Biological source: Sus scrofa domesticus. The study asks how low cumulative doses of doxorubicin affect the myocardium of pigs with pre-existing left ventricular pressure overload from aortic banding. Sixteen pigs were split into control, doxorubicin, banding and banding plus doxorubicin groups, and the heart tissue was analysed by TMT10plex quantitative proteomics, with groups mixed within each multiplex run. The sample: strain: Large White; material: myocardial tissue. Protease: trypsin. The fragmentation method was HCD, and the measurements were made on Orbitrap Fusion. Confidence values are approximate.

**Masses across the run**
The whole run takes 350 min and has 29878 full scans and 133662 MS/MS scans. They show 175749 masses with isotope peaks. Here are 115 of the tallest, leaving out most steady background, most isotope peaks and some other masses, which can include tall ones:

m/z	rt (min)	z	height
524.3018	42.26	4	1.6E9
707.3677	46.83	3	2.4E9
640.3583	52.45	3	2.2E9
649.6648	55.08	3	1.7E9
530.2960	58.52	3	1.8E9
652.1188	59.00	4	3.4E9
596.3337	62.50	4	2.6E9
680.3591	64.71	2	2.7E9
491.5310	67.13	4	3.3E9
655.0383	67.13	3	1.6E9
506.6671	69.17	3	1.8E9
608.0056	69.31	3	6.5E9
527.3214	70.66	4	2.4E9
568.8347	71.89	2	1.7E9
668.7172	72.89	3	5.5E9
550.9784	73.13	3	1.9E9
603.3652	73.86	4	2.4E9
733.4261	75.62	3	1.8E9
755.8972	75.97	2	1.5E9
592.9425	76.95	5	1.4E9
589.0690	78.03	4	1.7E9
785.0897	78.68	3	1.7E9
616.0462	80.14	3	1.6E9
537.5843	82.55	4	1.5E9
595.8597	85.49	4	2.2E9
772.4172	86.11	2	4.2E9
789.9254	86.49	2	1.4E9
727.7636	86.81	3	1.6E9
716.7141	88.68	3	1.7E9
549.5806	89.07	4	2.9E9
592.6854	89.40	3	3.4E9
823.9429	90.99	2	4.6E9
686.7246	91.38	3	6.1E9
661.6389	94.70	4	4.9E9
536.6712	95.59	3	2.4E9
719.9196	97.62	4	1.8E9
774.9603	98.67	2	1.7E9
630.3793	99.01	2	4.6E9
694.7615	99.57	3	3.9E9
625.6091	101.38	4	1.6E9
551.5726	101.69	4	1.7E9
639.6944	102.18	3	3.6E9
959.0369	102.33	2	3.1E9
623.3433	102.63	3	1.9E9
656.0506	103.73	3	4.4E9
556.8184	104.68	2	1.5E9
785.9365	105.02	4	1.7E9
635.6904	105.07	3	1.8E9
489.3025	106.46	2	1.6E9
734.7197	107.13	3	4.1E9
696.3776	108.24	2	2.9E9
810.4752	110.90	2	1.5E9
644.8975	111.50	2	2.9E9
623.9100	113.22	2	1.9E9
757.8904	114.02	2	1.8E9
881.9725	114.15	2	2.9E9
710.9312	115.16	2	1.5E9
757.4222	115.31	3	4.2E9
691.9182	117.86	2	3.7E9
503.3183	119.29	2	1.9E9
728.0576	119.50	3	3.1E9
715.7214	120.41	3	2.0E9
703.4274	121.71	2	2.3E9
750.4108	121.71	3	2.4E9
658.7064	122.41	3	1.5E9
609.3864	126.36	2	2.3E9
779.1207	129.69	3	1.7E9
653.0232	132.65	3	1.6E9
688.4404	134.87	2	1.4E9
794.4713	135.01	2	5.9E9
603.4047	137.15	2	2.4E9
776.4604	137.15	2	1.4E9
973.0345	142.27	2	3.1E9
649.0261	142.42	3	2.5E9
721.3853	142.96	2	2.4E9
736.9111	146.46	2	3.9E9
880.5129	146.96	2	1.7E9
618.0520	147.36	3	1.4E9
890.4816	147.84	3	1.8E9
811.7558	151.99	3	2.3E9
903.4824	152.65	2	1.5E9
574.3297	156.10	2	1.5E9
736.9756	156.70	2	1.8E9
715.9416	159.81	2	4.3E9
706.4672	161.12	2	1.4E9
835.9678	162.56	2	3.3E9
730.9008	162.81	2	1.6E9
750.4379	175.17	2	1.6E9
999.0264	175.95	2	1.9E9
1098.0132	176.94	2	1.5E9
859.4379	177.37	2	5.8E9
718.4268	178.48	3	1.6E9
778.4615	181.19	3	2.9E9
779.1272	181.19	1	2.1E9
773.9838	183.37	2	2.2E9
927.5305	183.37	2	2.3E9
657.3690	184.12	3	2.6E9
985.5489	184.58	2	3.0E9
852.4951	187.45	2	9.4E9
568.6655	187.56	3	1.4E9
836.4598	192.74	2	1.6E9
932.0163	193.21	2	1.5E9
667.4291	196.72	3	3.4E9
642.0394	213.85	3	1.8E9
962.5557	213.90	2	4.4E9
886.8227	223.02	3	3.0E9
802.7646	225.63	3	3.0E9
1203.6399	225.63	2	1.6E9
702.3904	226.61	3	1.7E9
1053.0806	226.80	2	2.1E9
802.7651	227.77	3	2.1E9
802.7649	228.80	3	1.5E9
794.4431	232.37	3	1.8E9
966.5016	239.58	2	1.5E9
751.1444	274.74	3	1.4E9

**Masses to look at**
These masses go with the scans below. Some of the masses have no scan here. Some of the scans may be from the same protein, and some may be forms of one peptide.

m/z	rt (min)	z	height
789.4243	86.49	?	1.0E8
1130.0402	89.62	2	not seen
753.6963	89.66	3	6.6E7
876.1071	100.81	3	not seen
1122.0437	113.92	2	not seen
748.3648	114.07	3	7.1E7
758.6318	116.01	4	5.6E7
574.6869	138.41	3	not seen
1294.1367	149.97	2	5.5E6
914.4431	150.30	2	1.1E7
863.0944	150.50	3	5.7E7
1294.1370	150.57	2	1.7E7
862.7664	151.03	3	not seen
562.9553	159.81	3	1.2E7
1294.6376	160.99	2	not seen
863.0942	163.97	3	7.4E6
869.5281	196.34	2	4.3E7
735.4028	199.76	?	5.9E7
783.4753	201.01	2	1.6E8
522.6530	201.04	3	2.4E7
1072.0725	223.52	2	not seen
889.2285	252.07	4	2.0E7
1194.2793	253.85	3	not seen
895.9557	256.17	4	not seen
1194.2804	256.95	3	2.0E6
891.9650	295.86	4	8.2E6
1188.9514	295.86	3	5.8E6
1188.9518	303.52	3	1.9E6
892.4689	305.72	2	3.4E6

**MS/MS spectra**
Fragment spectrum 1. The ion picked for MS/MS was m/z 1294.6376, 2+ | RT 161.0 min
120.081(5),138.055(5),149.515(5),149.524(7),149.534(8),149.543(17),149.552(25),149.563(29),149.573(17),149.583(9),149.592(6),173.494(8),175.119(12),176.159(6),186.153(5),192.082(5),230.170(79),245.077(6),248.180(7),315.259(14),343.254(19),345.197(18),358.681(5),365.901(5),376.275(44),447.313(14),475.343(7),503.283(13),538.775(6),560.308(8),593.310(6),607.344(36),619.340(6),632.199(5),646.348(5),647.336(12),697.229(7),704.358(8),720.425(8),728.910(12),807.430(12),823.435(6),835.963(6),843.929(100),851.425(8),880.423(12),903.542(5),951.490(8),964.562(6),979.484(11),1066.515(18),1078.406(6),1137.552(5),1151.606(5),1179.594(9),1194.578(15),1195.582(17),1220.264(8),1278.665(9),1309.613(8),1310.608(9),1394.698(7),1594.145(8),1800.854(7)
Fragment ions: y1+ +K[+229.1629] 376.275 | y2+ +A 447.313 | y3+ +C[+57.0215] 607.344 | y4+ +I 720.425 | y7+ +C[+57.0215]QE 1137.552 | y8+ +G 1194.578 | y9+ +N[+0.9840] 1309.613 | b1+ +[+229.1629]-L 343.254 | b2+ +C[+57.0215] 503.283 | b3+ +G 560.308 | b4+ +S 647.336 | b5+ +G 704.358 | b6+ +F 851.425 | b7+ +Q 979.484 | b8+ +S 1066.515 | b9+ +I 1179.594 | b10+ +V 1278.665 | a1+ 315.259 | a4+ 619.340 | a6+ 823.435 | a7+ 951.490 | a9+ 1151.606 | Imm-F 120.081 | cleaved tag 230.170 | y8+ 13C 1195.582 | y9+ 13C 1310.608
Call: [+229.1629]-LC[+57.0215]GSGFQSIVN[+0.9840]GC[+57.0215]QEIC[+57.0215]AK[+229.1629] at M+1
Confidence: 0.90

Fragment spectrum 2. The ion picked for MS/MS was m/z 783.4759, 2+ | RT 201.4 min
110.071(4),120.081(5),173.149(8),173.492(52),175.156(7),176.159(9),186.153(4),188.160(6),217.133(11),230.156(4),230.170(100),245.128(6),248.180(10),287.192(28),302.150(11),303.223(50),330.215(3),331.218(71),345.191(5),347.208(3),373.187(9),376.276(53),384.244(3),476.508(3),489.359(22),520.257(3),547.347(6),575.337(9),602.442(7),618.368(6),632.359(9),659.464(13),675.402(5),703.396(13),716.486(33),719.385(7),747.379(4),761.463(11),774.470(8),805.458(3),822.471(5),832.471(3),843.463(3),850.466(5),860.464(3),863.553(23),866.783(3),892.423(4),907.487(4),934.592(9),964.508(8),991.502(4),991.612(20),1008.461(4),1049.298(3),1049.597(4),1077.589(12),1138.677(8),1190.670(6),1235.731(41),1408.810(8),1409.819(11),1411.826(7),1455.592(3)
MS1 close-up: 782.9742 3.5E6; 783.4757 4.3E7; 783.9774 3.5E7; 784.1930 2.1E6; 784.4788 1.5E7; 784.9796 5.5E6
Fragment ions: y1+ +K[+229.1629] 376.276 | y2+ +L 489.359 | y3+ +L 602.442 | y4+ +G 659.464 | y5+ +G 716.486 | y6+ +F 863.553 | y7+ +A 934.592 | y8+ +G 991.612 | y9+ +F 1138.677 | y10+ +P 1235.731 | y10++ 618.368 | b1+ +[+229.1629]-T 331.218 | b3+ +PF 575.337 | b4+ +G 632.359 | b5+ +A 703.396 | b6+ +F 850.466 | b7+ +G 907.487 | b8+ +G 964.508 | b9+ +L 1077.589 | b10+ +L 1190.670 | a1+ 303.223 | a3+ 547.347 | a5+ 675.402 | a6+ 822.471 | a9+ 1049.597 | precursor-H2O++ 774.470 | PF-CO internal 217.133 | PF internal 245.128 | PFG internal 302.150 | PFGA internal 373.187 | PFGAF internal 520.257 | Imm-F 120.081 | cleaved tag 230.170
Call: [+229.1629]-TPFGAFGGLLK[+229.1629]
Confidence: 0.99

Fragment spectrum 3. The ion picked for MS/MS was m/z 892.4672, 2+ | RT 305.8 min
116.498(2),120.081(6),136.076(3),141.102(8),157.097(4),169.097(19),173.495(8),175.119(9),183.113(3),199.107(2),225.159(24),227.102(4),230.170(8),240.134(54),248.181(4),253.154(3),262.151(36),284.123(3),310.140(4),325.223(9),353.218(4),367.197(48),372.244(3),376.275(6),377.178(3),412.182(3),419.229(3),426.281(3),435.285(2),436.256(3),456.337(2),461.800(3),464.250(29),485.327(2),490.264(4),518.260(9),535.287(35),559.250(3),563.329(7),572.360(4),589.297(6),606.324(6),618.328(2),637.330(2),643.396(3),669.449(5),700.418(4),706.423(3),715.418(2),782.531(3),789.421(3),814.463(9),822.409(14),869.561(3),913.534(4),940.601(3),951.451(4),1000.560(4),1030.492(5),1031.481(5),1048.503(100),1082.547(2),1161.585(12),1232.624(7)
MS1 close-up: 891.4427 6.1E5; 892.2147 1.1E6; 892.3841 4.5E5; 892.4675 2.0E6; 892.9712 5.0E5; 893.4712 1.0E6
Fragment ions: none made
Call: not identified

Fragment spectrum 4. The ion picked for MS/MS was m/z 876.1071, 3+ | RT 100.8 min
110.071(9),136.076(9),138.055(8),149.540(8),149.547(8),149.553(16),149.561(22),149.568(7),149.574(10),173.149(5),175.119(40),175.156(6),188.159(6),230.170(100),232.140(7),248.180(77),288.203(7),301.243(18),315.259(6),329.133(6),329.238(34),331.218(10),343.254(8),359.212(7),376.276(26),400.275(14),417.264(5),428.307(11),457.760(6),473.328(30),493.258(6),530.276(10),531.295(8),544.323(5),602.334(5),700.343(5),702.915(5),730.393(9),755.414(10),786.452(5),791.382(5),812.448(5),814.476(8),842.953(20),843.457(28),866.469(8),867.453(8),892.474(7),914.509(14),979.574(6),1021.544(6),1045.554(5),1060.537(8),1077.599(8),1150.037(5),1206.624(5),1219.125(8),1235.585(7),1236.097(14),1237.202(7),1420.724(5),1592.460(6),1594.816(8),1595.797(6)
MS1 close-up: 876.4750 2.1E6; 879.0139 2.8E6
Fragment ions: y1+ +R 175.119 | y2+ +I 288.203 | y13++ 791.382 | b1+ +[+229.1629]-V 329.238 | b2+ +V 428.307 | b8+ 1045.554 | y8-NH3+ 1060.537 | a1+ 301.243 | Imm-Y 136.076 | cleaved tag 230.170
Call: [+229.1629]-VVLC[+57.0215]GGTESMSQAPYC[+57.0215]VRNIR
Confidence: 0.90
Likely co-fragmented peptide: [+229.1629]-TAEAQLAYELQGAR, charge 2, m/z 875.47; its peaks: b3+ 531.295 | y5+ 544.323 | b4+ 602.334 | b5+ 730.393 | b7+ 914.509 | b9+ 1206.624

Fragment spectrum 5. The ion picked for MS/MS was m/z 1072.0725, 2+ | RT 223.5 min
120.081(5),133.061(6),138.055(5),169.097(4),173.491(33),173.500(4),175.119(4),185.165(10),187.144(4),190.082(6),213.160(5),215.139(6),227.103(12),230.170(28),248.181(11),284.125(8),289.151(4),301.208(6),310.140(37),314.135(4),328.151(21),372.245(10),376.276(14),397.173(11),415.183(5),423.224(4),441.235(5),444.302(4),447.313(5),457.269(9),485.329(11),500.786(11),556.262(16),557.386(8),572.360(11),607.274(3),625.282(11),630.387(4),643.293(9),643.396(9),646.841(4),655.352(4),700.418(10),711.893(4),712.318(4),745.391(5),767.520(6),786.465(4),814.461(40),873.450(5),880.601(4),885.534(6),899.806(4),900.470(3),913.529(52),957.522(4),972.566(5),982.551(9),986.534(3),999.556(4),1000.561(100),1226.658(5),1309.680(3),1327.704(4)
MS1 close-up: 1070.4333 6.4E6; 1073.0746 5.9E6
Fragment ions: y1+ +N 133.061 | y2+ +G 190.082 | y3+ +V 289.151 | b1+ +[+229.1629]-A 301.208 | b2+ +A 372.245 | b3+ +L 485.329 | b4+ +S 572.360 | b5+ +A 643.396 | b6+ +G 700.418 | b7+ +N 814.461 | b8+ +V 913.529 | b9+ +S 1000.561 | b11+ +PE 1226.658 | b12+ +T 1327.704 | y9-NH3+ 900.470 | b9-H2O+ 982.551 | a7+ 786.465 | a8+ 885.534 | a9+ 972.566 | VI-CO internal 185.165 | TI-CO internal 187.144 | VI internal 213.160 | TI internal 215.139 | PE internal 227.103 | PET-H2O internal 310.140 | SPE internal 314.135 | PET internal 328.151 | SPET internal 415.183 | PETI internal 441.235 | PETID internal 556.262 | PETIDS internal 643.293 | cleaved tag 230.170
Call: [+229.1629]-AALSAGNVSPETIDSVIVGN
Confidence: 0.99

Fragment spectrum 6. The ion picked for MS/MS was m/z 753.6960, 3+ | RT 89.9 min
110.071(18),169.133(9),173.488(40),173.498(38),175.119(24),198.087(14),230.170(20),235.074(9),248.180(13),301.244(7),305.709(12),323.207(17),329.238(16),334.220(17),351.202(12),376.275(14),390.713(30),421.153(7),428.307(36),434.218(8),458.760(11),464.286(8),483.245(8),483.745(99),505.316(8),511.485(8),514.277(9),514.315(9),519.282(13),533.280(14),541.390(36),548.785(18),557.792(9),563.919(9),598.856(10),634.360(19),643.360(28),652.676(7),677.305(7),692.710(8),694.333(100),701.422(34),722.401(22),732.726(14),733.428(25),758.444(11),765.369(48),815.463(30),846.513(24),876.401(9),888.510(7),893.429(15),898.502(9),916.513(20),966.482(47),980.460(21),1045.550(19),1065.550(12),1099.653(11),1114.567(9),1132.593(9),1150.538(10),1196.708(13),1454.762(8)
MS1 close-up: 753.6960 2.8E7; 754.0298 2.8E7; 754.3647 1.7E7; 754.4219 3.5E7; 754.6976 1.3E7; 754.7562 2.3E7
Compared with scan 4, this peptide measures about 367.23 Da lighter. The peaks in common include that scan's b1+, b2+, b8+ and y1+.
Fragment ions: y1+ +R 175.119 | y3+ +C[+57.0215]V 434.218 | y5+ +PY 694.333 | y6+ +A 765.369 | y7+ +Q 893.429 | y8+ +S 980.460 | b1+ +[+229.1629]-V 329.238 | b2+ +V 428.307 | b3+ +L 541.390 | b4+ +C[+57.0215] 701.422 | b5+ +G 758.444 | b6+ +G 815.463 | b7+ +T 916.513 | b8+ +E 1045.550 | b9+ +S 1132.593 | y5-NH3+ 677.305 | y7-NH3+ 876.401 | b7-H2O+ 898.502 | b9-H2O+ 1114.567 | a1+ 301.244 | PYC[+57.0215] internal 421.153 | cleaved tag 230.170
Call: [+229.1629]-VVLC[+57.0215]GGTESM[+15.9949]SQAPYC[+57.0215]VR
Confidence: 0.99
Likely co-fragmented peptide: [+229.1629]-AGVGEHADVPGPVIVEEK[+229.1629], charge 3, m/z 754.42; its peaks: y1+ 376.275 | y2+ 505.316 | b4+ 514.315 | y3+ 634.360 | b5+ 643.360 | y4+ 733.428 | y5+ 846.513 | b8+ 966.482 | b9+ 1065.550 | y8+ 1099.653 | y9+ 1196.708

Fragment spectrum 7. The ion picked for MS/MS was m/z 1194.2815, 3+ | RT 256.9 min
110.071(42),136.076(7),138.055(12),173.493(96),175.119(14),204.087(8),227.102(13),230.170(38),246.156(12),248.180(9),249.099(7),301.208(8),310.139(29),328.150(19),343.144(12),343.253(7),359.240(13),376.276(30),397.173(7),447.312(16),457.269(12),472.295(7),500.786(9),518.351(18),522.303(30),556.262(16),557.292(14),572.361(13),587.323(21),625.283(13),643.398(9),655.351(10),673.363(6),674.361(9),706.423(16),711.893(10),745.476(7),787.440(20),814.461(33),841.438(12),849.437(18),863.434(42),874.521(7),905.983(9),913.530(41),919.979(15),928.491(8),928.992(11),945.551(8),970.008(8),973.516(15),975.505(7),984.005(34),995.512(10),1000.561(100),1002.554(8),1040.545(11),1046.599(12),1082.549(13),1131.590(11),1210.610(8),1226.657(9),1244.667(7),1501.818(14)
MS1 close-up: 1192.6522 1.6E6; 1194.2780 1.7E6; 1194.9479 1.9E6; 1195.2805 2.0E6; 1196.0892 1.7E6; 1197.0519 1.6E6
Relative to scan 5, the neutral mass is about 1437.69 Da heavier. The peaks in common include scan 5's b1+, b4+, b5+, b7+, b8+, b9+ and b11+.
Fragment ions: y1+ +R 175.119 | y2+ +A 246.156 | y3+ +L 359.240 | y4+ +Y 522.303 | y6+ +AI 706.423 | y9+ +SSD 995.512 | y10+ +S 1082.549 | y11+ +Q 1210.610 | y18++ 970.008 | b1+ +[+229.1629]-A 301.208 | b4+ +ALS 572.361 | b5+ +A 643.398 | b7+ +GN 814.461 | b8+ +V 913.530 | b9+ +S 1000.561 | b11+ +PE 1226.657 | PET-H2O internal 310.139 | PET internal 328.150 | PETID internal 556.262 | Imm-Y 136.076 | cleaved tag 230.170
Call: [+229.1629]-AALSAGNVSPETIDSVIVGNVM[+15.9949]QSSSDAIYLAR
Confidence: 0.99

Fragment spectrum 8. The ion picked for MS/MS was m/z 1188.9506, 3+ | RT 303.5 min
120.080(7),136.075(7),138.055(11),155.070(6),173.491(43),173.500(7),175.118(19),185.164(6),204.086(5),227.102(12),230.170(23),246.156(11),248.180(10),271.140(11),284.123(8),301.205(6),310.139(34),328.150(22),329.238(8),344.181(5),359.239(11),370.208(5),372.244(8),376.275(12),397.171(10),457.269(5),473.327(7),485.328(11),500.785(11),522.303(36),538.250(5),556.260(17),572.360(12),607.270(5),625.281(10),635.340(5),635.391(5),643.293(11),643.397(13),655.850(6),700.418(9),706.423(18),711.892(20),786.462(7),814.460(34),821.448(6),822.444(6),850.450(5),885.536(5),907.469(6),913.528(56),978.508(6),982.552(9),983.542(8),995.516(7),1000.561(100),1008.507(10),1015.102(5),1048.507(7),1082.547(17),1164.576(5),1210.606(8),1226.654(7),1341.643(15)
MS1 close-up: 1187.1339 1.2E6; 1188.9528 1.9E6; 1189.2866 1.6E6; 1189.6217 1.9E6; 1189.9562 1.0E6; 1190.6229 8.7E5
Compared with scan 7, the neutral mass is about 15.99 Da lighter. Recurring here: that scan's y1+, y2+, y3+, y4+, y6+, y9+, y10+ and y11+.
Fragment ions: y1+ +R 175.118 | y2+ +A 246.156 | y3+ +L 359.239 | y4+ +Y 522.303 | y5+ +I 635.391 | y6+ +A 706.423 | y7+ +D 821.448 | y9+ +SS 995.516 | y10+ +S 1082.547 | y11+ +Q 1210.606 | y12+ +M 1341.643 | b1+ +[+229.1629]-A 301.205 | b2+ +A 372.244 | b3+ +L 485.328 | b4+ +S 572.360 | b5+ +A 643.397 | b6+ +G 700.418 | b7+ +N 814.460 | b8+ +V 913.528 | b9+ +S 1000.561 | b11+ +PE 1226.654 | b9-H2O+ 982.552 | b9-NH3+ 983.542 | a7+ 786.462 | a8+ 885.536 | PE internal 227.102 | GNV internal 271.140 | PET-H2O internal 310.139 | PET internal 328.150 | ETI internal 344.181 | VGNV internal 370.208 | PETID internal 556.260 | PETIDS internal 643.293 | Imm-Y 136.075 | cleaved tag 230.170 | y7+ 13C 822.444
Call: [+229.1629]-AALSAGNVSPETIDSVIVGNVMQSSSDAIYLAR
Confidence: 0.99

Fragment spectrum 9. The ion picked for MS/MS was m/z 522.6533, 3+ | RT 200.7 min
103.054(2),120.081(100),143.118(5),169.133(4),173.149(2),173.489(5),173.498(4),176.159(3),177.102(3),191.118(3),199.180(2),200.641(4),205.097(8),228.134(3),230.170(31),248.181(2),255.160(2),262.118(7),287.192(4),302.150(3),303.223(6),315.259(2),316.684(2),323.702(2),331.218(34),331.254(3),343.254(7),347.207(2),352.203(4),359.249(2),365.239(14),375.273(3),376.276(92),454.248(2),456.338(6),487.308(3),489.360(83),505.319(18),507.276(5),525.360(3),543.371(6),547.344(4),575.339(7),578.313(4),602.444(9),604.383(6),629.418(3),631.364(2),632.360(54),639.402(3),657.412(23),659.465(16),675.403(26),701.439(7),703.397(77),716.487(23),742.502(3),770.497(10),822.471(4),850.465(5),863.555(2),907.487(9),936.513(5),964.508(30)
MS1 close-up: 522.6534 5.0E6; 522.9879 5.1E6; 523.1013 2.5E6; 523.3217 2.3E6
The same neutral mass as scan 2, at another charge. Recurring here: that scan's b7+, b8+, y1+, y2+, y3+, y4+, y5+ and y6+.
Fragment ions: y1+ +K[+229.1629] 376.276 | y2+ +L 489.360 | y3+ +L 602.444 | y4+ +G 659.465 | y5+ +G 716.487 | y6+ +F 863.555 | b1+ +[+229.1629]-T 331.218 | b3+ +PF 575.339 | b4+ +G 632.360 | b5+ +A 703.397 | b6+ +F 850.465 | b7+ +G 907.487 | b8+ +G 964.508 | y1-NH3+ 359.249 | a1+ 303.223 | a3+ 547.344 | a5+ 675.403 | a6+ 822.471 | a8+ 936.513 | FG-CO internal 177.102 | FG internal 205.097 | GGL internal 228.134 | FGG internal 262.118 | PFG internal 302.150 | Imm-F 120.081 | cleaved tag 230.170
Call: [+229.1629]-TPFGAFGGLLK[+229.1629]
Confidence: 0.99

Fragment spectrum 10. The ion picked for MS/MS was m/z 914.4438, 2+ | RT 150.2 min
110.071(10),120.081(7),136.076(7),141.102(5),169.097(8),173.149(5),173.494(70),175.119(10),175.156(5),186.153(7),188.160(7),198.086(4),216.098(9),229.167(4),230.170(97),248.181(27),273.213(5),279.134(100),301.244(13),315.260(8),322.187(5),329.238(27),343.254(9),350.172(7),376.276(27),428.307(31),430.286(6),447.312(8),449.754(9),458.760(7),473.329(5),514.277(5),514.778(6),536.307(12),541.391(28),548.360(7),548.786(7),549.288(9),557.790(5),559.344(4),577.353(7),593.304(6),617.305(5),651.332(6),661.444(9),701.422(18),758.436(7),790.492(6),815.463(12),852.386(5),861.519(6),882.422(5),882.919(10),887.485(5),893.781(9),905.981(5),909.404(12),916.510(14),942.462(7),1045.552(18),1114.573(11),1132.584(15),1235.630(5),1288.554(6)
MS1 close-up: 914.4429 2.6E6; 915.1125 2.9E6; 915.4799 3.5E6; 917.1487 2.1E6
Compared with scan 4, the neutral mass is about 798.43 Da lighter. Recurring here: scan 4's b1+, b2+ and b8+.
Fragment ions: y2+ +PY 279.134 | y3+ +A 350.172 | b1+ +[+229.1629]-V 329.238 | b2+ +V 428.307 | b3+ +L 541.391 | b4+ +C[+57.0215] 701.422 | b5+ +G 758.436 | b6+ +G 815.463 | b7+ +T 916.510 | b8+ +E 1045.552 | b9+ +S 1132.584 | b9-H2O+ 1114.573 | a1+ 301.244 | GGT-H2O internal 198.086 | GGT internal 216.098 | Imm-Y 136.076 | cleaved tag 230.170
Call: [+229.1629]-VVLC[+57.0215]GGTESMSQAPY
Confidence: 0.99

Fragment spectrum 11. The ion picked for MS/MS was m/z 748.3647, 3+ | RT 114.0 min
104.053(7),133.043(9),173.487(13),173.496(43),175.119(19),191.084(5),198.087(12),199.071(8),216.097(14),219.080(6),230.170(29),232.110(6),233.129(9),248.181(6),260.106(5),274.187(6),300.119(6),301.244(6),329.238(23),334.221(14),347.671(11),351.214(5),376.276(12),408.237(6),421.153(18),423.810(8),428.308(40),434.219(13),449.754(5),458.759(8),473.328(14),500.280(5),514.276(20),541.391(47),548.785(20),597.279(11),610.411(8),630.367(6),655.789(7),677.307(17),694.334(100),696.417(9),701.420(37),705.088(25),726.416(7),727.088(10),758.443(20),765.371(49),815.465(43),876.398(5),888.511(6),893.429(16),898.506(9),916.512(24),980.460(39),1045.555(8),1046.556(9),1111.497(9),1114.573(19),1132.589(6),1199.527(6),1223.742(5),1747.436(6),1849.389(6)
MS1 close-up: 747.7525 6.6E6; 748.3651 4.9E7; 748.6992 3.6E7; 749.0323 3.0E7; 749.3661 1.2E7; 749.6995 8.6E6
Compared with scan 6, this peptide measures about 15.99 Da lighter. Recurring here: scan 6's b8+, b9+, y1+, y3+, y5+, y6+, y7+ and y8+.
Fragment ions: y1+ +R 175.119 | y2+ +V 274.187 | y3+ +C[+57.0215] 434.219 | y4+ +Y 597.279 | y5+ +P 694.334 | y5++ 347.671 | y6+ +A 765.371 | y7+ +Q 893.429 | y8+ +S 980.460 | y9+ +M 1111.497 | b1+ +[+229.1629]-V 329.238 | b2+ +V 428.308 | b3+ +L 541.391 | b4+ +C[+57.0215] 701.420 | b5+ +G 758.443 | b6+ +G 815.465 | b7+ +T 916.512 | b8+ +E 1045.555 | b9+ +S 1132.589 | y5-NH3+ 677.307 | y7-NH3+ 876.398 | b7-H2O+ 898.506 | b9-H2O+ 1114.573 | a1+ 301.244 | a7+ 888.511 | SM-CO internal 191.084 | SQ-H2O internal 198.087 | SQ internal 216.097 | SM internal 219.080 | C[+57.0215]V-CO internal 232.110 | C[+57.0215]V internal 260.106 | PYC[+57.0215] internal 421.153 | Imm-M 104.053 | Imm-C(cam) 133.043 | cleaved tag 230.170 | b8+ 13C 1046.556
Call: [+229.1629]-VVLC[+57.0215]GGTESMSQAPYC[+57.0215]VR
Confidence: 0.99

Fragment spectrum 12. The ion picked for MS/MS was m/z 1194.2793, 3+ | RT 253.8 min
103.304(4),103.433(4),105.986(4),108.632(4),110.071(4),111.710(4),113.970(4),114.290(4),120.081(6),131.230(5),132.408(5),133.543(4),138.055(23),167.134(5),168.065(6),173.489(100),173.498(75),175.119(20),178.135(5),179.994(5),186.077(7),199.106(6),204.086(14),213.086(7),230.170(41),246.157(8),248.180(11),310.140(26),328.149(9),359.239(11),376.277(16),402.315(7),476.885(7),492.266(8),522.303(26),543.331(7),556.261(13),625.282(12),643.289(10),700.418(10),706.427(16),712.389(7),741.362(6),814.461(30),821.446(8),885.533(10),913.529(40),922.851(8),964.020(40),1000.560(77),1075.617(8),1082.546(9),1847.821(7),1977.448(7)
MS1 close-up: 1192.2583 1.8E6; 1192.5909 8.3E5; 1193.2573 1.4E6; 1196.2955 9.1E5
Same precursor as scan 7, but 3 min earlier. Shared peaks include that scan's b8+, b9+, y1+, y2+, y3+, y4+, y6+ and y10+.
Fragment ions: y1+ +R 175.119 | y2+ +A 246.157 | y3+ +L 359.239 | y4+ +Y 522.303 | y6+ +AI 706.427 | y7+ +D 821.446 | y10+ +SSS 1082.546 | b6+ 700.418 | b7+ +N 814.461 | b8+ +V 913.529 | b9+ +S 1000.560 | a8+ 885.533 | PET-H2O internal 310.140 | PET internal 328.149 | PETID internal 556.261 | PETIDS internal 643.289 | cleaved tag 230.170
Call: [+229.1629]-AALSAGNVSPETIDSVIVGNVM[+15.9949]QSSSDAIYLAR
Confidence: 0.90

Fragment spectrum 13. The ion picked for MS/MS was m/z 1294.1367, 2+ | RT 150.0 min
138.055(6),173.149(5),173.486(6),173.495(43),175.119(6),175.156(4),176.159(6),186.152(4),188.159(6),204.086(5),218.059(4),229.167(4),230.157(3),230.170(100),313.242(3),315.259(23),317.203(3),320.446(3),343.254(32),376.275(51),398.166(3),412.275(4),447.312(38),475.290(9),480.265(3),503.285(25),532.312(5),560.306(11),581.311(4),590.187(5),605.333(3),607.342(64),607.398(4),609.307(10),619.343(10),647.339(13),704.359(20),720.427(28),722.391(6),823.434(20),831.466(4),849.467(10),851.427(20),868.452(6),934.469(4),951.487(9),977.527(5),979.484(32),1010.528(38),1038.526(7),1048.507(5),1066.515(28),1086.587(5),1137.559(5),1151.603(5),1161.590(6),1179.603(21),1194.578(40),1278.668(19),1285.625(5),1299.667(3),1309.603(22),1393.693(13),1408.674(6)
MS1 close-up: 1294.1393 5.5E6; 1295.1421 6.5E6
Fragment ions: y1+ +K[+229.1629] 376.275 | y2+ +A 447.312 | y3+ +C[+57.0215] 607.342 | y4+ +I 720.427 | y5+ +E 849.467 | y6+ +Q 977.527 | y7+ +C[+57.0215] 1137.559 | y8+ +G 1194.578 | y9+ +N[+0.9840] 1309.603 | y10+ +V 1408.674 | b1+ +[+229.1629]-L 343.254 | b2+ +C[+57.0215] 503.285 | b3+ +G 560.306 | b4+ +S 647.339 | b5+ +G 704.359 | b6+ +F 851.427 | b7+ +Q 979.484 | b8+ +S 1066.515 | b9+ +I 1179.603 | b10+ +V 1278.668 | b11+ +N[+0.9840] 1393.693 | y5-H2O+ 831.466 | b8-H2O+ 1048.507 | b9-H2O+ 1161.590 | a1+ 315.259 | a2+ 475.290 | a3+ 532.312 | a4+ 619.343 | a6+ 823.434 | a7+ 951.487 | a8+ 1038.526 | a9+ 1151.603 | precursor-NH3++ 1285.625 | C[+57.0215]G internal 218.059 | cleaved tag 230.170
Call: [+229.1629]-LC[+57.0215]GSGFQSIVN[+0.9840]GC[+57.0215]QEIC[+57.0215]AK[+229.1629]
Confidence: 0.90

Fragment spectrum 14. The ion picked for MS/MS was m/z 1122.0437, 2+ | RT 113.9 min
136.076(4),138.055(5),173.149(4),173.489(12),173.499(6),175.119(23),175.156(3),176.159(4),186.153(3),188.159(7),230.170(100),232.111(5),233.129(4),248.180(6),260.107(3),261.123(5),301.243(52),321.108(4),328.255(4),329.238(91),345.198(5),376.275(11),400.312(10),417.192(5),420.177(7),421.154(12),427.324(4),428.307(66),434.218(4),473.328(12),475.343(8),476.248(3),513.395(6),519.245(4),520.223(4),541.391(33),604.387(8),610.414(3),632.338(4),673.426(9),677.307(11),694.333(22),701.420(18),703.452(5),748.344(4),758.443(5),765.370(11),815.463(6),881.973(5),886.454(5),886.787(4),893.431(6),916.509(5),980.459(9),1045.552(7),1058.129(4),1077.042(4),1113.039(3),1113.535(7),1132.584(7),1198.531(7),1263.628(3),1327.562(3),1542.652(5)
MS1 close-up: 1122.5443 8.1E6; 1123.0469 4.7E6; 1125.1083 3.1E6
Same neutral mass as scan 11, at another charge and at about the same time. Shared peaks include that scan's b8+, b9+, y1+, y3+, y5+, y6+, y7+ and y8+.
Fragment ions: y1+ +R 175.119 | y3+ +C[+57.0215]V 434.218 | y5+ +PY 694.333 | y6+ +A 765.370 | y7+ +Q 893.431 | y8+ +S 980.459 | y10+ +SM 1198.531 | y14+ 1542.652 | b1+ +[+229.1629]-V 329.238 | b2+ +V 428.307 | b3+ +L 541.391 | b4+ +C[+57.0215] 701.420 | b5+ +G 758.443 | b6+ +G 815.463 | b7+ +T 916.509 | b8+ +E 1045.552 | b9+ +S 1132.584 | b10+ +M 1263.628 | y3-NH3+ 417.192 | y5-NH3+ 677.307 | y6-NH3+ 748.344 | a1+ 301.243 | a2+ 400.312 | a3+ 513.395 | a4+ 673.426 | precursor-H2O++ 1113.039 | precursor-NH3++ 1113.535 | C[+57.0215]V-CO internal 232.111 | PY-CO internal 233.129 | C[+57.0215]V internal 260.107 | PY internal 261.123 | PYC[+57.0215] internal 421.154 | PYC[+57.0215]V internal 520.223 | Imm-Y 136.076 | cleaved tag 230.170
Call: [+229.1629]-VVLC[+57.0215]GGTESMSQAPYC[+57.0215]VR
Confidence: 0.99

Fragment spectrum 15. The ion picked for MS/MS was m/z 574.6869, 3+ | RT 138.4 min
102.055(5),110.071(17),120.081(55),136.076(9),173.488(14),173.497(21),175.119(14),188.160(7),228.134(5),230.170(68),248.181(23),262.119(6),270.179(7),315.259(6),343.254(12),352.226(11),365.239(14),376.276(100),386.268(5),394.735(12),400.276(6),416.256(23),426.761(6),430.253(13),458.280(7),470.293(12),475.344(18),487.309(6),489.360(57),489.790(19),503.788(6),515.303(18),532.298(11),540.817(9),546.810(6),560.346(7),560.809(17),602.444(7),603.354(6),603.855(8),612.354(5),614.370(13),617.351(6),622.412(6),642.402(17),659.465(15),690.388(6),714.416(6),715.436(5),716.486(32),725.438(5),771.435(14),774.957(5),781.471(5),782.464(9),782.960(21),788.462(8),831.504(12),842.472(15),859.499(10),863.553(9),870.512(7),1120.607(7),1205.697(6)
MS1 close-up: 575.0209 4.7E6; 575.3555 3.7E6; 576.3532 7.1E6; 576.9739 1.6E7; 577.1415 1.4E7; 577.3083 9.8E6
Compared with scan 9, the neutral mass is about 156.10 Da heavier. Shared peaks include that scan's y1+, y2+, y3+, y4+, y5+ and y6+. Shifted by that mass: scan 9's b4+ to 788.462 (b5+ here), b5+ to 859.499 (b6+ here), b8+ to 1120.607 (b9+ here).
Fragment ions: y1+ +K[+229.1629] 376.276 | y2+ +L 489.360 | y3+ +L 602.444 | y4+ +G 659.465 | y5+ +G 716.486 | y6+ +F 863.553 | b1+ +[+229.1629]-R 386.268 | b5+ 788.462 | b5++ 394.735 | b6+ +A 859.499 | b6++ 430.253 | b7++ +F 503.788 | b8++ +G 532.298 | b9+ +G 1120.607 | b9++ 560.809 | b10++ +L 617.351 | b2-NH3+ 470.293 | b4-NH3+ 714.416 | b5-NH3+ 771.435 | b6-NH3+ 842.472 | a6+ 831.504 | GGL internal 228.134 | FGG internal 262.119 | Imm-F 120.081 | cleaved tag 230.170
Call: [+229.1629]-RTPFGAFGGLLK[+229.1629]
Confidence: 0.99

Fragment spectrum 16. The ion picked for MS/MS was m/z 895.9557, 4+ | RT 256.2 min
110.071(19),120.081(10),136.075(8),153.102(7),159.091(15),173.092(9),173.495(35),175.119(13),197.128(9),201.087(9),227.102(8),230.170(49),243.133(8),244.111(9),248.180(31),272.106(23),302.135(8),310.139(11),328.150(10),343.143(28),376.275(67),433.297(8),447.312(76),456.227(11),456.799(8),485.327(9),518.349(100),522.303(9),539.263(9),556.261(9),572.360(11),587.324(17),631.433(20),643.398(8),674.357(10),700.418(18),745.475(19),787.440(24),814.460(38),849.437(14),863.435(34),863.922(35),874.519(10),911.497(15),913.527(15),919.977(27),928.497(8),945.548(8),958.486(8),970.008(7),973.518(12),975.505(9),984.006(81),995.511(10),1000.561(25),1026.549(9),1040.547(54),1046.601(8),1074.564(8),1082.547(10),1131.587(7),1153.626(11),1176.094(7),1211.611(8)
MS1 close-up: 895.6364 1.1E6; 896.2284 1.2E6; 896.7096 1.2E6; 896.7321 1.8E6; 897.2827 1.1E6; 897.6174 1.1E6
Same neutral mass as scan 12, in a different charge state, but 2 min later. The peaks in common include that scan's b6+, b7+, b8+, b9+, y1+, y4+ and y10+.
Fragment ions: y1+ +R 175.119 | y4+ +YLA 522.303 | y9+ 995.511 | y10+ +S 1082.547 | y16++ 863.922 | y18++ +VI 970.008 | b3+ +[+229.1629]-AAL 485.327 | b4+ +S 572.360 | b5+ +A 643.398 | b6+ +G 700.418 | b7+ +N 814.460 | b8+ +V 913.527 | b9+ +S 1000.561 | Imm-Y 136.075 | cleaved tag 230.170
Call: [+229.1629]-AALSAGNVSPETIDSVIVGNVM[+15.9949]QSSSDAIYLAR
Confidence: 0.85

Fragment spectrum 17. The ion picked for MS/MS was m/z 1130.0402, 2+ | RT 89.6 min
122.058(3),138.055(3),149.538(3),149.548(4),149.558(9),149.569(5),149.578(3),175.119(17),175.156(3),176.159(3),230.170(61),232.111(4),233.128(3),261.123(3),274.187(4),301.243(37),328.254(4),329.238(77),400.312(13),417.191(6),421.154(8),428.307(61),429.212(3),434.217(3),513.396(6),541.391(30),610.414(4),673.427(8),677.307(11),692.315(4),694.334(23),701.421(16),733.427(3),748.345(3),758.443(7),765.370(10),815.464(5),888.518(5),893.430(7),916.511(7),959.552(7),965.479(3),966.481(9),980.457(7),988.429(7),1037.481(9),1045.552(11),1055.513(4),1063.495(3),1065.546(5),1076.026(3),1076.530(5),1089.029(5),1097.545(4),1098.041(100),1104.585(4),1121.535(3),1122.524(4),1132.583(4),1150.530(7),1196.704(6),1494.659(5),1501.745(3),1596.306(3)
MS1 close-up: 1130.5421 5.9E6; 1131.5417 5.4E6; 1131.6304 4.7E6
The same neutral mass as scan 6, in a different charge state and at about the same time. Recurring here: that scan's b8+, b9+, y1+, y3+, y5+, y6+, y7+ and y8+.
Fragment ions: y1+ +R 175.119 | y2+ +V 274.187 | y3+ +C[+57.0215] 434.217 | y5+ +PY 694.334 | y6+ +A 765.370 | y7+ +Q 893.430 | y8+ +S 980.457 | b1+ +[+229.1629]-V 329.238 | b2+ +V 428.307 | b3+ +L 541.391 | b4+ +C[+57.0215] 701.421 | b5+ +G 758.443 | b6+ +G 815.464 | b7+ +T 916.511 | b8+ +E 1045.552 | b9+ +S 1132.583 | y3-NH3+ 417.191 | y5-NH3+ 677.307 | y6-NH3+ 748.345 | y9-CH4SO+ 1063.495 | y10-CH4SO+ 1150.530 | y14-CH4SO+ 1494.659 | b13-CH4SO+ 1501.745 | a1+ 301.243 | a2+ 400.312 | a3+ 513.396 | a4+ 673.427 | a7+ 888.518 | a9+ 1104.585 | precursor-CH4SO++ 1098.041 | precursor-NH3++ 1121.535 | PY-CO internal 233.128 | PY internal 261.123 | PYC[+57.0215] internal 421.154 | cleaved tag 230.170
Call: [+229.1629]-VVLC[+57.0215]GGTESM[+15.9949]SQAPYC[+57.0215]VR
Confidence: 0.99

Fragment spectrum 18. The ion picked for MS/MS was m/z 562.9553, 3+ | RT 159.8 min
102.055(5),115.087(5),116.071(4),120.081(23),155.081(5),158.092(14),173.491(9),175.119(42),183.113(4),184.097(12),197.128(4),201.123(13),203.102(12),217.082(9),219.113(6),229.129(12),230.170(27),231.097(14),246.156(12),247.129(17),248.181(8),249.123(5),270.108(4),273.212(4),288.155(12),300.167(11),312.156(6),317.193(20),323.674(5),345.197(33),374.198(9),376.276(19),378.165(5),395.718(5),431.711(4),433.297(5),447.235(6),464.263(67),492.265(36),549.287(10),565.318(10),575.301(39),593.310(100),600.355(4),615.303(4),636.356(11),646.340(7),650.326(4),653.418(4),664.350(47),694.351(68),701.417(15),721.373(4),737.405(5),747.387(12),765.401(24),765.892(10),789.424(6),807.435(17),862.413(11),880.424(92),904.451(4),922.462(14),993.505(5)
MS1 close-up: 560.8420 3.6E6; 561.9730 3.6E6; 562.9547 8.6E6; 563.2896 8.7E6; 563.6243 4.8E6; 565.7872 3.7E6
Fragment ions: y1+ +R 175.119 | y2+ +A 246.156 | y3+ +A 317.193 | y4+ +F 464.263 | y6+ +TE 694.351 | y7+ +L 807.435 | y8+ +D 922.462 | b1+ +[+229.1629]-D 345.197 | b2+ +F 492.265 | b3+ +T 593.310 | b4+ +A 664.350 | b5+ +T 765.401 | b6+ +D 880.424 | b7+ +L 993.505 | y1-NH3+ 158.092 | y2-NH3+ 229.129 | y3-NH3+ 300.167 | y4-NH3+ 447.235 | y7-H2O+ 789.424 | y8-H2O+ 904.451 | b3-H2O+ 575.301 | b4-H2O+ 646.340 | b5-H2O+ 747.387 | b6-H2O+ 862.413 | a3+ 565.318 | a4+ 636.356 | a5+ 737.405 | TE-CO internal 203.102 | TD internal 217.082 | FA internal 219.113 | TE internal 231.097 | FT internal 249.123 | TEF internal 378.165 | Imm-E 102.055 | Imm-F 120.081 | cleaved tag 230.170
Call: [+229.1629]-DFTATDLTEFAAR
Confidence: 0.99

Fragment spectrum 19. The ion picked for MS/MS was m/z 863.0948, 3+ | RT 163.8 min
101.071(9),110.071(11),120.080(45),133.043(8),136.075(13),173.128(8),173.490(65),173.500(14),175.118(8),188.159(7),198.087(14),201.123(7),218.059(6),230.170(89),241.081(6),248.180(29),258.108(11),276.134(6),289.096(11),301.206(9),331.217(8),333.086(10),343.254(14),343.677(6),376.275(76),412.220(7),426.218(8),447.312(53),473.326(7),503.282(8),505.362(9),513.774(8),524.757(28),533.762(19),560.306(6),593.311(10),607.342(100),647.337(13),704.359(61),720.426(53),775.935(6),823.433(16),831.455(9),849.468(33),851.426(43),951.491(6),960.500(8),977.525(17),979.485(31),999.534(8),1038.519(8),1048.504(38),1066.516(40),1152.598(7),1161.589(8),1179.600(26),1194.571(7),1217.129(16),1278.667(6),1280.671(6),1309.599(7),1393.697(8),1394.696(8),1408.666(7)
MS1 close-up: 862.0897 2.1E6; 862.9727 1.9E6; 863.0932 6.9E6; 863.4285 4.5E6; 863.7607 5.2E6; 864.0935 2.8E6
The same neutral mass as scan 13, in a different charge state, but 14 min later. Recurring here: that scan's y2+, y3+, y4+, y5+, y6+, y8+, y9+ and y10+.
Fragment ions: y1+ +K[+229.1629] 376.275 | y2+ +A 447.312 | y3+ +C[+57.0215] 607.342 | y4+ +I 720.426 | y5+ +E 849.468 | y6+ +Q 977.525 | y8+ +GC[+57.0215] 1194.571 | y9+ +N[+0.9840] 1309.599 | y10+ +V 1408.666 | b1+ +[+229.1629]-L 343.254 | b2+ +C[+57.0215] 503.282 | b3+ +G 560.306 | b4+ +S 647.337 | b5+ +G 704.359 | b6+ +F 851.426 | b7+ +Q 979.485 | b8+ +S 1066.516 | b9+ +I 1179.600 | b10+ +V 1278.667 | b11+ +N[+0.9840] 1393.697 | y5-H2O+ 831.455 | y6-NH3+ 960.500 | b8-H2O+ 1048.504 | b9-H2O+ 1161.589 | a6+ 823.433 | a7+ 951.491 | a8+ 1038.519 | SI-CO internal 173.128 | SI internal 201.123 | C[+57.0215]G internal 218.059 | QE internal 258.108 | FQ internal 276.134 | C[+57.0215]Q internal 289.096 | N[+0.9840]GC[+57.0215] internal 333.086 | Imm-Q 101.071 | Imm-F 120.080 | Imm-C(cam) 133.043 | cleaved tag 230.170 | b11+ 13C 1394.696
Call: [+229.1629]-LC[+57.0215]GSGFQSIVN[+0.9840]GC[+57.0215]QEIC[+57.0215]AK[+229.1629]
Confidence: 0.99

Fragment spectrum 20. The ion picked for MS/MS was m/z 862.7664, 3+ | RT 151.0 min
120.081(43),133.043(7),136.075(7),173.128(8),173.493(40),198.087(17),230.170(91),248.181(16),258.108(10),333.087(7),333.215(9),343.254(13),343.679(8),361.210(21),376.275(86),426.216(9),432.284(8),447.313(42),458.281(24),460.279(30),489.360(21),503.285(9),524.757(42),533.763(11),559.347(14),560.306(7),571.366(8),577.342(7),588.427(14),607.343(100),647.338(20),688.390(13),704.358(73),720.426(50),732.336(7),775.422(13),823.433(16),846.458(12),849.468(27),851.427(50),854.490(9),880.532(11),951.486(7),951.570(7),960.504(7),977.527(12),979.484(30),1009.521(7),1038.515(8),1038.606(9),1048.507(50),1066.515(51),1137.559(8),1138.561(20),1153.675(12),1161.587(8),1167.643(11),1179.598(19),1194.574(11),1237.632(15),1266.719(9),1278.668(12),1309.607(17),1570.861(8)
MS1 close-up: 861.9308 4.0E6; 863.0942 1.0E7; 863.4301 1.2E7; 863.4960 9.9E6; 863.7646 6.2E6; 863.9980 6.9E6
Against scan 13, the neutral mass is about 0.98 Da lighter. The peaks in common include scan 13's y1+, y2+, y3+, y4+, y5+, y6+, y7+ and y8+.
Fragment ions: y1+ +K[+229.1629] 376.275 | y2+ +A 447.313 | y3+ +C[+57.0215] 607.343 | y4+ +I 720.426 | y5+ +E 849.468 | y6+ +Q 977.527 | y7+ +C[+57.0215] 1137.559 | y8+ +G 1194.574 | b1+ +[+229.1629]-L 343.254 | b2+ +C[+57.0215] 503.285 | b3+ +G 560.306 | b4+ +S 647.338 | b5+ +G 704.358 | b6+ +F 851.427 | b7+ +Q 979.484 | b8+ +S 1066.515 | b9+ +I 1179.598 | b10+ +V 1278.668 | y6-NH3+ 960.504 | b8-H2O+ 1048.507 | b9-H2O+ 1161.587 | a6+ 823.433 | a7+ 951.486 | QE internal 258.108 | Imm-F 120.081 | Imm-C(cam) 133.043 | cleaved tag 230.170
Call: [+229.1629]-LC[+57.0215]GSGFQSIVNGC[+57.0215]QEIC[+57.0215]AK[+229.1629]
Confidence: 0.99
Likely co-fragmented peptide: [+229.1629]-MVVESAYEVIK[+229.1629], charge 2, m/z 863.50; its peaks: b2+ 460.279 | y2+ 489.360 | b3+ 559.347 | y3+ 588.427 | b4+ 688.390 | b5+ 775.422 | b6+ 846.458 | y5+ 880.532 | y6+ 951.570 | b7+ 1009.521 | y7+ 1038.606 | b8+ 1138.561 | y8+ 1167.643 | b9+ 1237.632 | y9+ 1266.719

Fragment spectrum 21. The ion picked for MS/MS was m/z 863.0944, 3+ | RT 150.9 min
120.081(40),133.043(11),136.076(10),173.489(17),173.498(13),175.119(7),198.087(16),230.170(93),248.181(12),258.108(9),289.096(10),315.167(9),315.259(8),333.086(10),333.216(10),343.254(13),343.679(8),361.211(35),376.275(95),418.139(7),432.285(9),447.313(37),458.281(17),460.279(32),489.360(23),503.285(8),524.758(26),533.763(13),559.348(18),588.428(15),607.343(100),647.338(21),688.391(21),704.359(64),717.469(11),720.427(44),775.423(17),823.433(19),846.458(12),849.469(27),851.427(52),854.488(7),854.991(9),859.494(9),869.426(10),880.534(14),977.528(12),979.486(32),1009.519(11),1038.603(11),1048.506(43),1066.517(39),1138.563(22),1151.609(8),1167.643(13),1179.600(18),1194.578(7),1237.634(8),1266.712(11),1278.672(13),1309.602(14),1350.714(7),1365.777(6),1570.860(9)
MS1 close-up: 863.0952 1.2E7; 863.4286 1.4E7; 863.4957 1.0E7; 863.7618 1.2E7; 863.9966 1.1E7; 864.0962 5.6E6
Same precursor as scan 19, but 13 min earlier. Recurring here: that scan's y1+, y2+, y3+, y4+, y5+, y6+, y8+ and y9+.
Fragment ions: y1+ +K[+229.1629] 376.275 | y2+ +A 447.313 | y3+ +C[+57.0215] 607.343 | y4+ +I 720.427 | y5+ +E 849.469 | y6+ +Q 977.528 | y8+ +GC[+57.0215] 1194.578 | y9+ +N[+0.9840] 1309.602 | b1+ +[+229.1629]-L 343.254 | b2+ +C[+57.0215] 503.285 | b4+ +GS 647.338 | b5+ +G 704.359 | b6+ +F 851.427 | b7+ +Q 979.486 | b8+ +S 1066.517 | b9+ +I 1179.600 | b10+ +V 1278.672 | b8-H2O+ 1048.506 | a1+ 315.259 | a6+ 823.433 | a9+ 1151.609 | QE internal 258.108 | C[+57.0215]Q internal 289.096 | N[+0.9840]GC[+57.0215] internal 333.086 | C[+57.0215]QE internal 418.139 | Imm-F 120.081 | Imm-C(cam) 133.043 | cleaved tag 230.170
Call: [+229.1629]-LC[+57.0215]GSGFQSIVN[+0.9840]GC[+57.0215]QEIC[+57.0215]AK[+229.1629]
Confidence: 0.99

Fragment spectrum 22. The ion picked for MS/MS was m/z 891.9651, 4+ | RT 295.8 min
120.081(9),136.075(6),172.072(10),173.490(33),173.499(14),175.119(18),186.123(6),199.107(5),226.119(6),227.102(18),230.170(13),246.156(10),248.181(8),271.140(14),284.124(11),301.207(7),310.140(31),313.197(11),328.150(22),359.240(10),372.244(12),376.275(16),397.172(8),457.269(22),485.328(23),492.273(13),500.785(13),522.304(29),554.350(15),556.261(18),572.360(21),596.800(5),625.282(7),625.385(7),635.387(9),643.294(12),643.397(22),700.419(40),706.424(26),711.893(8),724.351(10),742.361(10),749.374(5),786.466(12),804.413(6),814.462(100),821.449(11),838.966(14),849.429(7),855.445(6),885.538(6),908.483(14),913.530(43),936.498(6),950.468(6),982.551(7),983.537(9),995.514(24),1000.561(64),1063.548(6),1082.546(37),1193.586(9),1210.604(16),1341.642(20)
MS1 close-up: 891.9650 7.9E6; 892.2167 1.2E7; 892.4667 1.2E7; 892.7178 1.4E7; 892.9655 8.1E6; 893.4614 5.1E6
Same neutral mass as scan 8, at another charge, but 8 min earlier. The peaks in common include that scan's y4+, y5+, y6+, y7+, y9+, y10+, y11+ and y12+.
Fragment ions: y1+ +R 175.119 | y2+ +A 246.156 | y3+ +L 359.240 | y4+ +Y 522.304 | y5+ +I 635.387 | y6+ +A 706.424 | y7+ +D 821.449 | y8+ +S 908.483 | y9+ +S 995.514 | y10+ +S 1082.546 | y11+ +Q 1210.604 | y12+ +M 1341.642 | b1+ +[+229.1629]-A 301.207 | b2+ +A 372.244 | b3+ +L 485.328 | b4+ +S 572.360 | b5+ +A 643.397 | b6+ +G 700.419 | b7+ +N 814.462 | b8+ +V 913.530 | b9+ +S 1000.561 | y11-NH3+ 1193.586 | y11-H2O++ 596.800 | b4-H2O+ 554.350 | b5-H2O+ 625.385 | b9-H2O+ 982.551 | b9-NH3+ 983.537 | a7+ 786.466 | a8+ 885.538 | GN internal 172.072 | PE-CO internal 199.107 | PE internal 227.102 | GNV internal 271.140 | PET-H2O internal 310.140 | PET internal 328.150 | PETID internal 556.261 | PETIDS internal 643.294 | Imm-Y 136.075 | cleaved tag 230.170
Call: [+229.1629]-AALSAGNVSPETIDSVIVGNVMQSSSDAIYLAR
Confidence: 0.99

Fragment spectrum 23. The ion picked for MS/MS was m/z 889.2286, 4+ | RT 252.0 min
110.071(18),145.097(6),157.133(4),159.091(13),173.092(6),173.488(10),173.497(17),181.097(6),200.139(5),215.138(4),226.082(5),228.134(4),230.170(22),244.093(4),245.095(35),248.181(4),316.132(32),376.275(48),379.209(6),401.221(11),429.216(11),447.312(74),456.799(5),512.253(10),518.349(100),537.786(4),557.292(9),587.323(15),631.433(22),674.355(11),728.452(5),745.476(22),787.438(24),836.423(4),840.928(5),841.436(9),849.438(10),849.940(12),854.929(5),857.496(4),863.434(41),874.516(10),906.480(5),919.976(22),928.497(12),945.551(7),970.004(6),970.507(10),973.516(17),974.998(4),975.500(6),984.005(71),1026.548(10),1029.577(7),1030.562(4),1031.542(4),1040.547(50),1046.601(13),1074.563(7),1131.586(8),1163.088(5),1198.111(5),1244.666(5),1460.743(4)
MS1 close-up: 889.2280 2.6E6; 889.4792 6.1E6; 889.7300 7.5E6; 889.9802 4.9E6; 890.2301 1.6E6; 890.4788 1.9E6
Fragment ions: y1+ +K[+229.1629] 376.275 | y2+ +A 447.312 | y3+ +A 518.349 | y4+ +L 631.433 | y5+ +N 745.476 | y6+ +E 874.516 | y7+ +A 945.551 | y8+ +T 1046.601 | b3+ +[+229.1629]-LED 587.323 | b4+ +S 674.355 | b5+ +L 787.438 | b6+ +W 973.516 | b7+ +T 1074.563 | b8+ +G 1131.586 | b9+ +L 1244.666 | b11+ +TD 1460.743 | b13++ +QH 863.434 | b14++ +I 919.976 | b15++ +Q 984.005 | b16++ +I 1040.547 | b19++ +PM[+15.9949]A 1198.111 | y5-NH3+ 728.452 | y6-NH3+ 857.496 | y8-NH3+ 1029.577 | b15-H2O++ 974.998 | b15-NH3++ 975.500 | b16-H2O++ 1031.542 | TA-CO internal 145.097 | TA internal 173.092 | NL-CO internal 200.139 | LT internal 215.138 | NL internal 228.134 | DQ internal 244.093 | PM[+15.9949] internal 245.095 | PM[+15.9949]A internal 316.132 | QHI internal 379.209 | IPM[+15.9949]A internal 429.216 | Imm-H 110.071 | Imm-W 159.091 | cleaved tag 230.170
Call: [+229.1629]-LEDSLWTGLTDQHIQIPM[+15.9949]AITAENLAAK[+229.1629]
Confidence: 0.99

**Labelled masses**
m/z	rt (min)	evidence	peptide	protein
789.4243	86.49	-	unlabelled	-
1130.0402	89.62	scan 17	[+229.1629]-VVLC[+57.0215]GGTESM[+15.9949]SQAPYC[+57.0215]VR	ACAA2
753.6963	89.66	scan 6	[+229.1629]-VVLC[+57.0215]GGTESM[+15.9949]SQAPYC[+57.0215]VR	ACAA2
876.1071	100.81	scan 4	[+229.1629]-VVLC[+57.0215]GGTESMSQAPYC[+57.0215]VRNIR	ACAA2
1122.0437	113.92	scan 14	[+229.1629]-VVLC[+57.0215]GGTESMSQAPYC[+57.0215]VR	ACAA2
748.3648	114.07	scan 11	[+229.1629]-VVLC[+57.0215]GGTESMSQAPYC[+57.0215]VR	ACAA2
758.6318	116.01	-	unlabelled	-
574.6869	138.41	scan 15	[+229.1629]-RTPFGAFGGLLK[+229.1629]	ACAA2
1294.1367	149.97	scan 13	[+229.1629]-LC[+57.0215]GSGFQSIVN[+0.9840]GC[+57.0215]QEIC[+57.0215]AK[+229.1629]	ACAA2
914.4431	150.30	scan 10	[+229.1629]-VVLC[+57.0215]GGTESMSQAPY	ACAA2
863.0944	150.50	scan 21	[+229.1629]-LC[+57.0215]GSGFQSIVN[+0.9840]GC[+57.0215]QEIC[+57.0215]AK[+229.1629]	ACAA2
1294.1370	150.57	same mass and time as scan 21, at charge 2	[+229.1629]-LC[+57.0215]GSGFQSIVN[+0.9840]GC[+57.0215]QEIC[+57.0215]AK[+229.1629]	ACAA2
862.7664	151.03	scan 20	[+229.1629]-LC[+57.0215]GSGFQSIVNGC[+57.0215]QEIC[+57.0215]AK[+229.1629]	ACAA2
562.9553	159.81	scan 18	[+229.1629]-DFTATDLTEFAAR	ACAA2
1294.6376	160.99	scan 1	[+229.1629]-LC[+57.0215]GSGFQSIVN[+0.9840]GC[+57.0215]QEIC[+57.0215]AK[+229.1629] at M+1	ACAA2
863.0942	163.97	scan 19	[+229.1629]-LC[+57.0215]GSGFQSIVN[+0.9840]GC[+57.0215]QEIC[+57.0215]AK[+229.1629]	ACAA2
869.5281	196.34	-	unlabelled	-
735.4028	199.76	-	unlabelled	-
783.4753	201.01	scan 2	[+229.1629]-TPFGAFGGLLK[+229.1629]	ACAA2
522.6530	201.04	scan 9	[+229.1629]-TPFGAFGGLLK[+229.1629]	ACAA2
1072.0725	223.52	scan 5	[+229.1629]-AALSAGNVSPETIDSVIVGN	ACAA2
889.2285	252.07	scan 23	[+229.1629]-LEDSLWTGLTDQHIQIPM[+15.9949]AITAENLAAK[+229.1629]	ACAA2
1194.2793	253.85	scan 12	[+229.1629]-AALSAGNVSPETIDSVIVGNVM[+15.9949]QSSSDAIYLAR	ACAA2
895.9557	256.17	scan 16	[+229.1629]-AALSAGNVSPETIDSVIVGNVM[+15.9949]QSSSDAIYLAR	ACAA2
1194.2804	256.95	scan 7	[+229.1629]-AALSAGNVSPETIDSVIVGNVM[+15.9949]QSSSDAIYLAR	ACAA2
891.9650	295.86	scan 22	[+229.1629]-AALSAGNVSPETIDSVIVGNVMQSSSDAIYLAR	ACAA2
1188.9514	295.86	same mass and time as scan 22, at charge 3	[+229.1629]-AALSAGNVSPETIDSVIVGNVMQSSSDAIYLAR	ACAA2
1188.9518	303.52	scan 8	[+229.1629]-AALSAGNVSPETIDSVIVGNVMQSSSDAIYLAR	ACAA2
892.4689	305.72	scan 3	unlabelled	-

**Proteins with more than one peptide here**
- Scans 1, 2, 4, 5, 6, 7, 8, 9, 10, 11, 12, 13, 14, 15, 16, 17, 18, 19, 20, 21, 22 and 23: 10 peptides of Acetyl-CoA acyltransferase 2 (ACAA2, A0A8D0NUH5). These scans cover residues 14-71, 91-109, 113-133 and 144-171 of its 398 residues.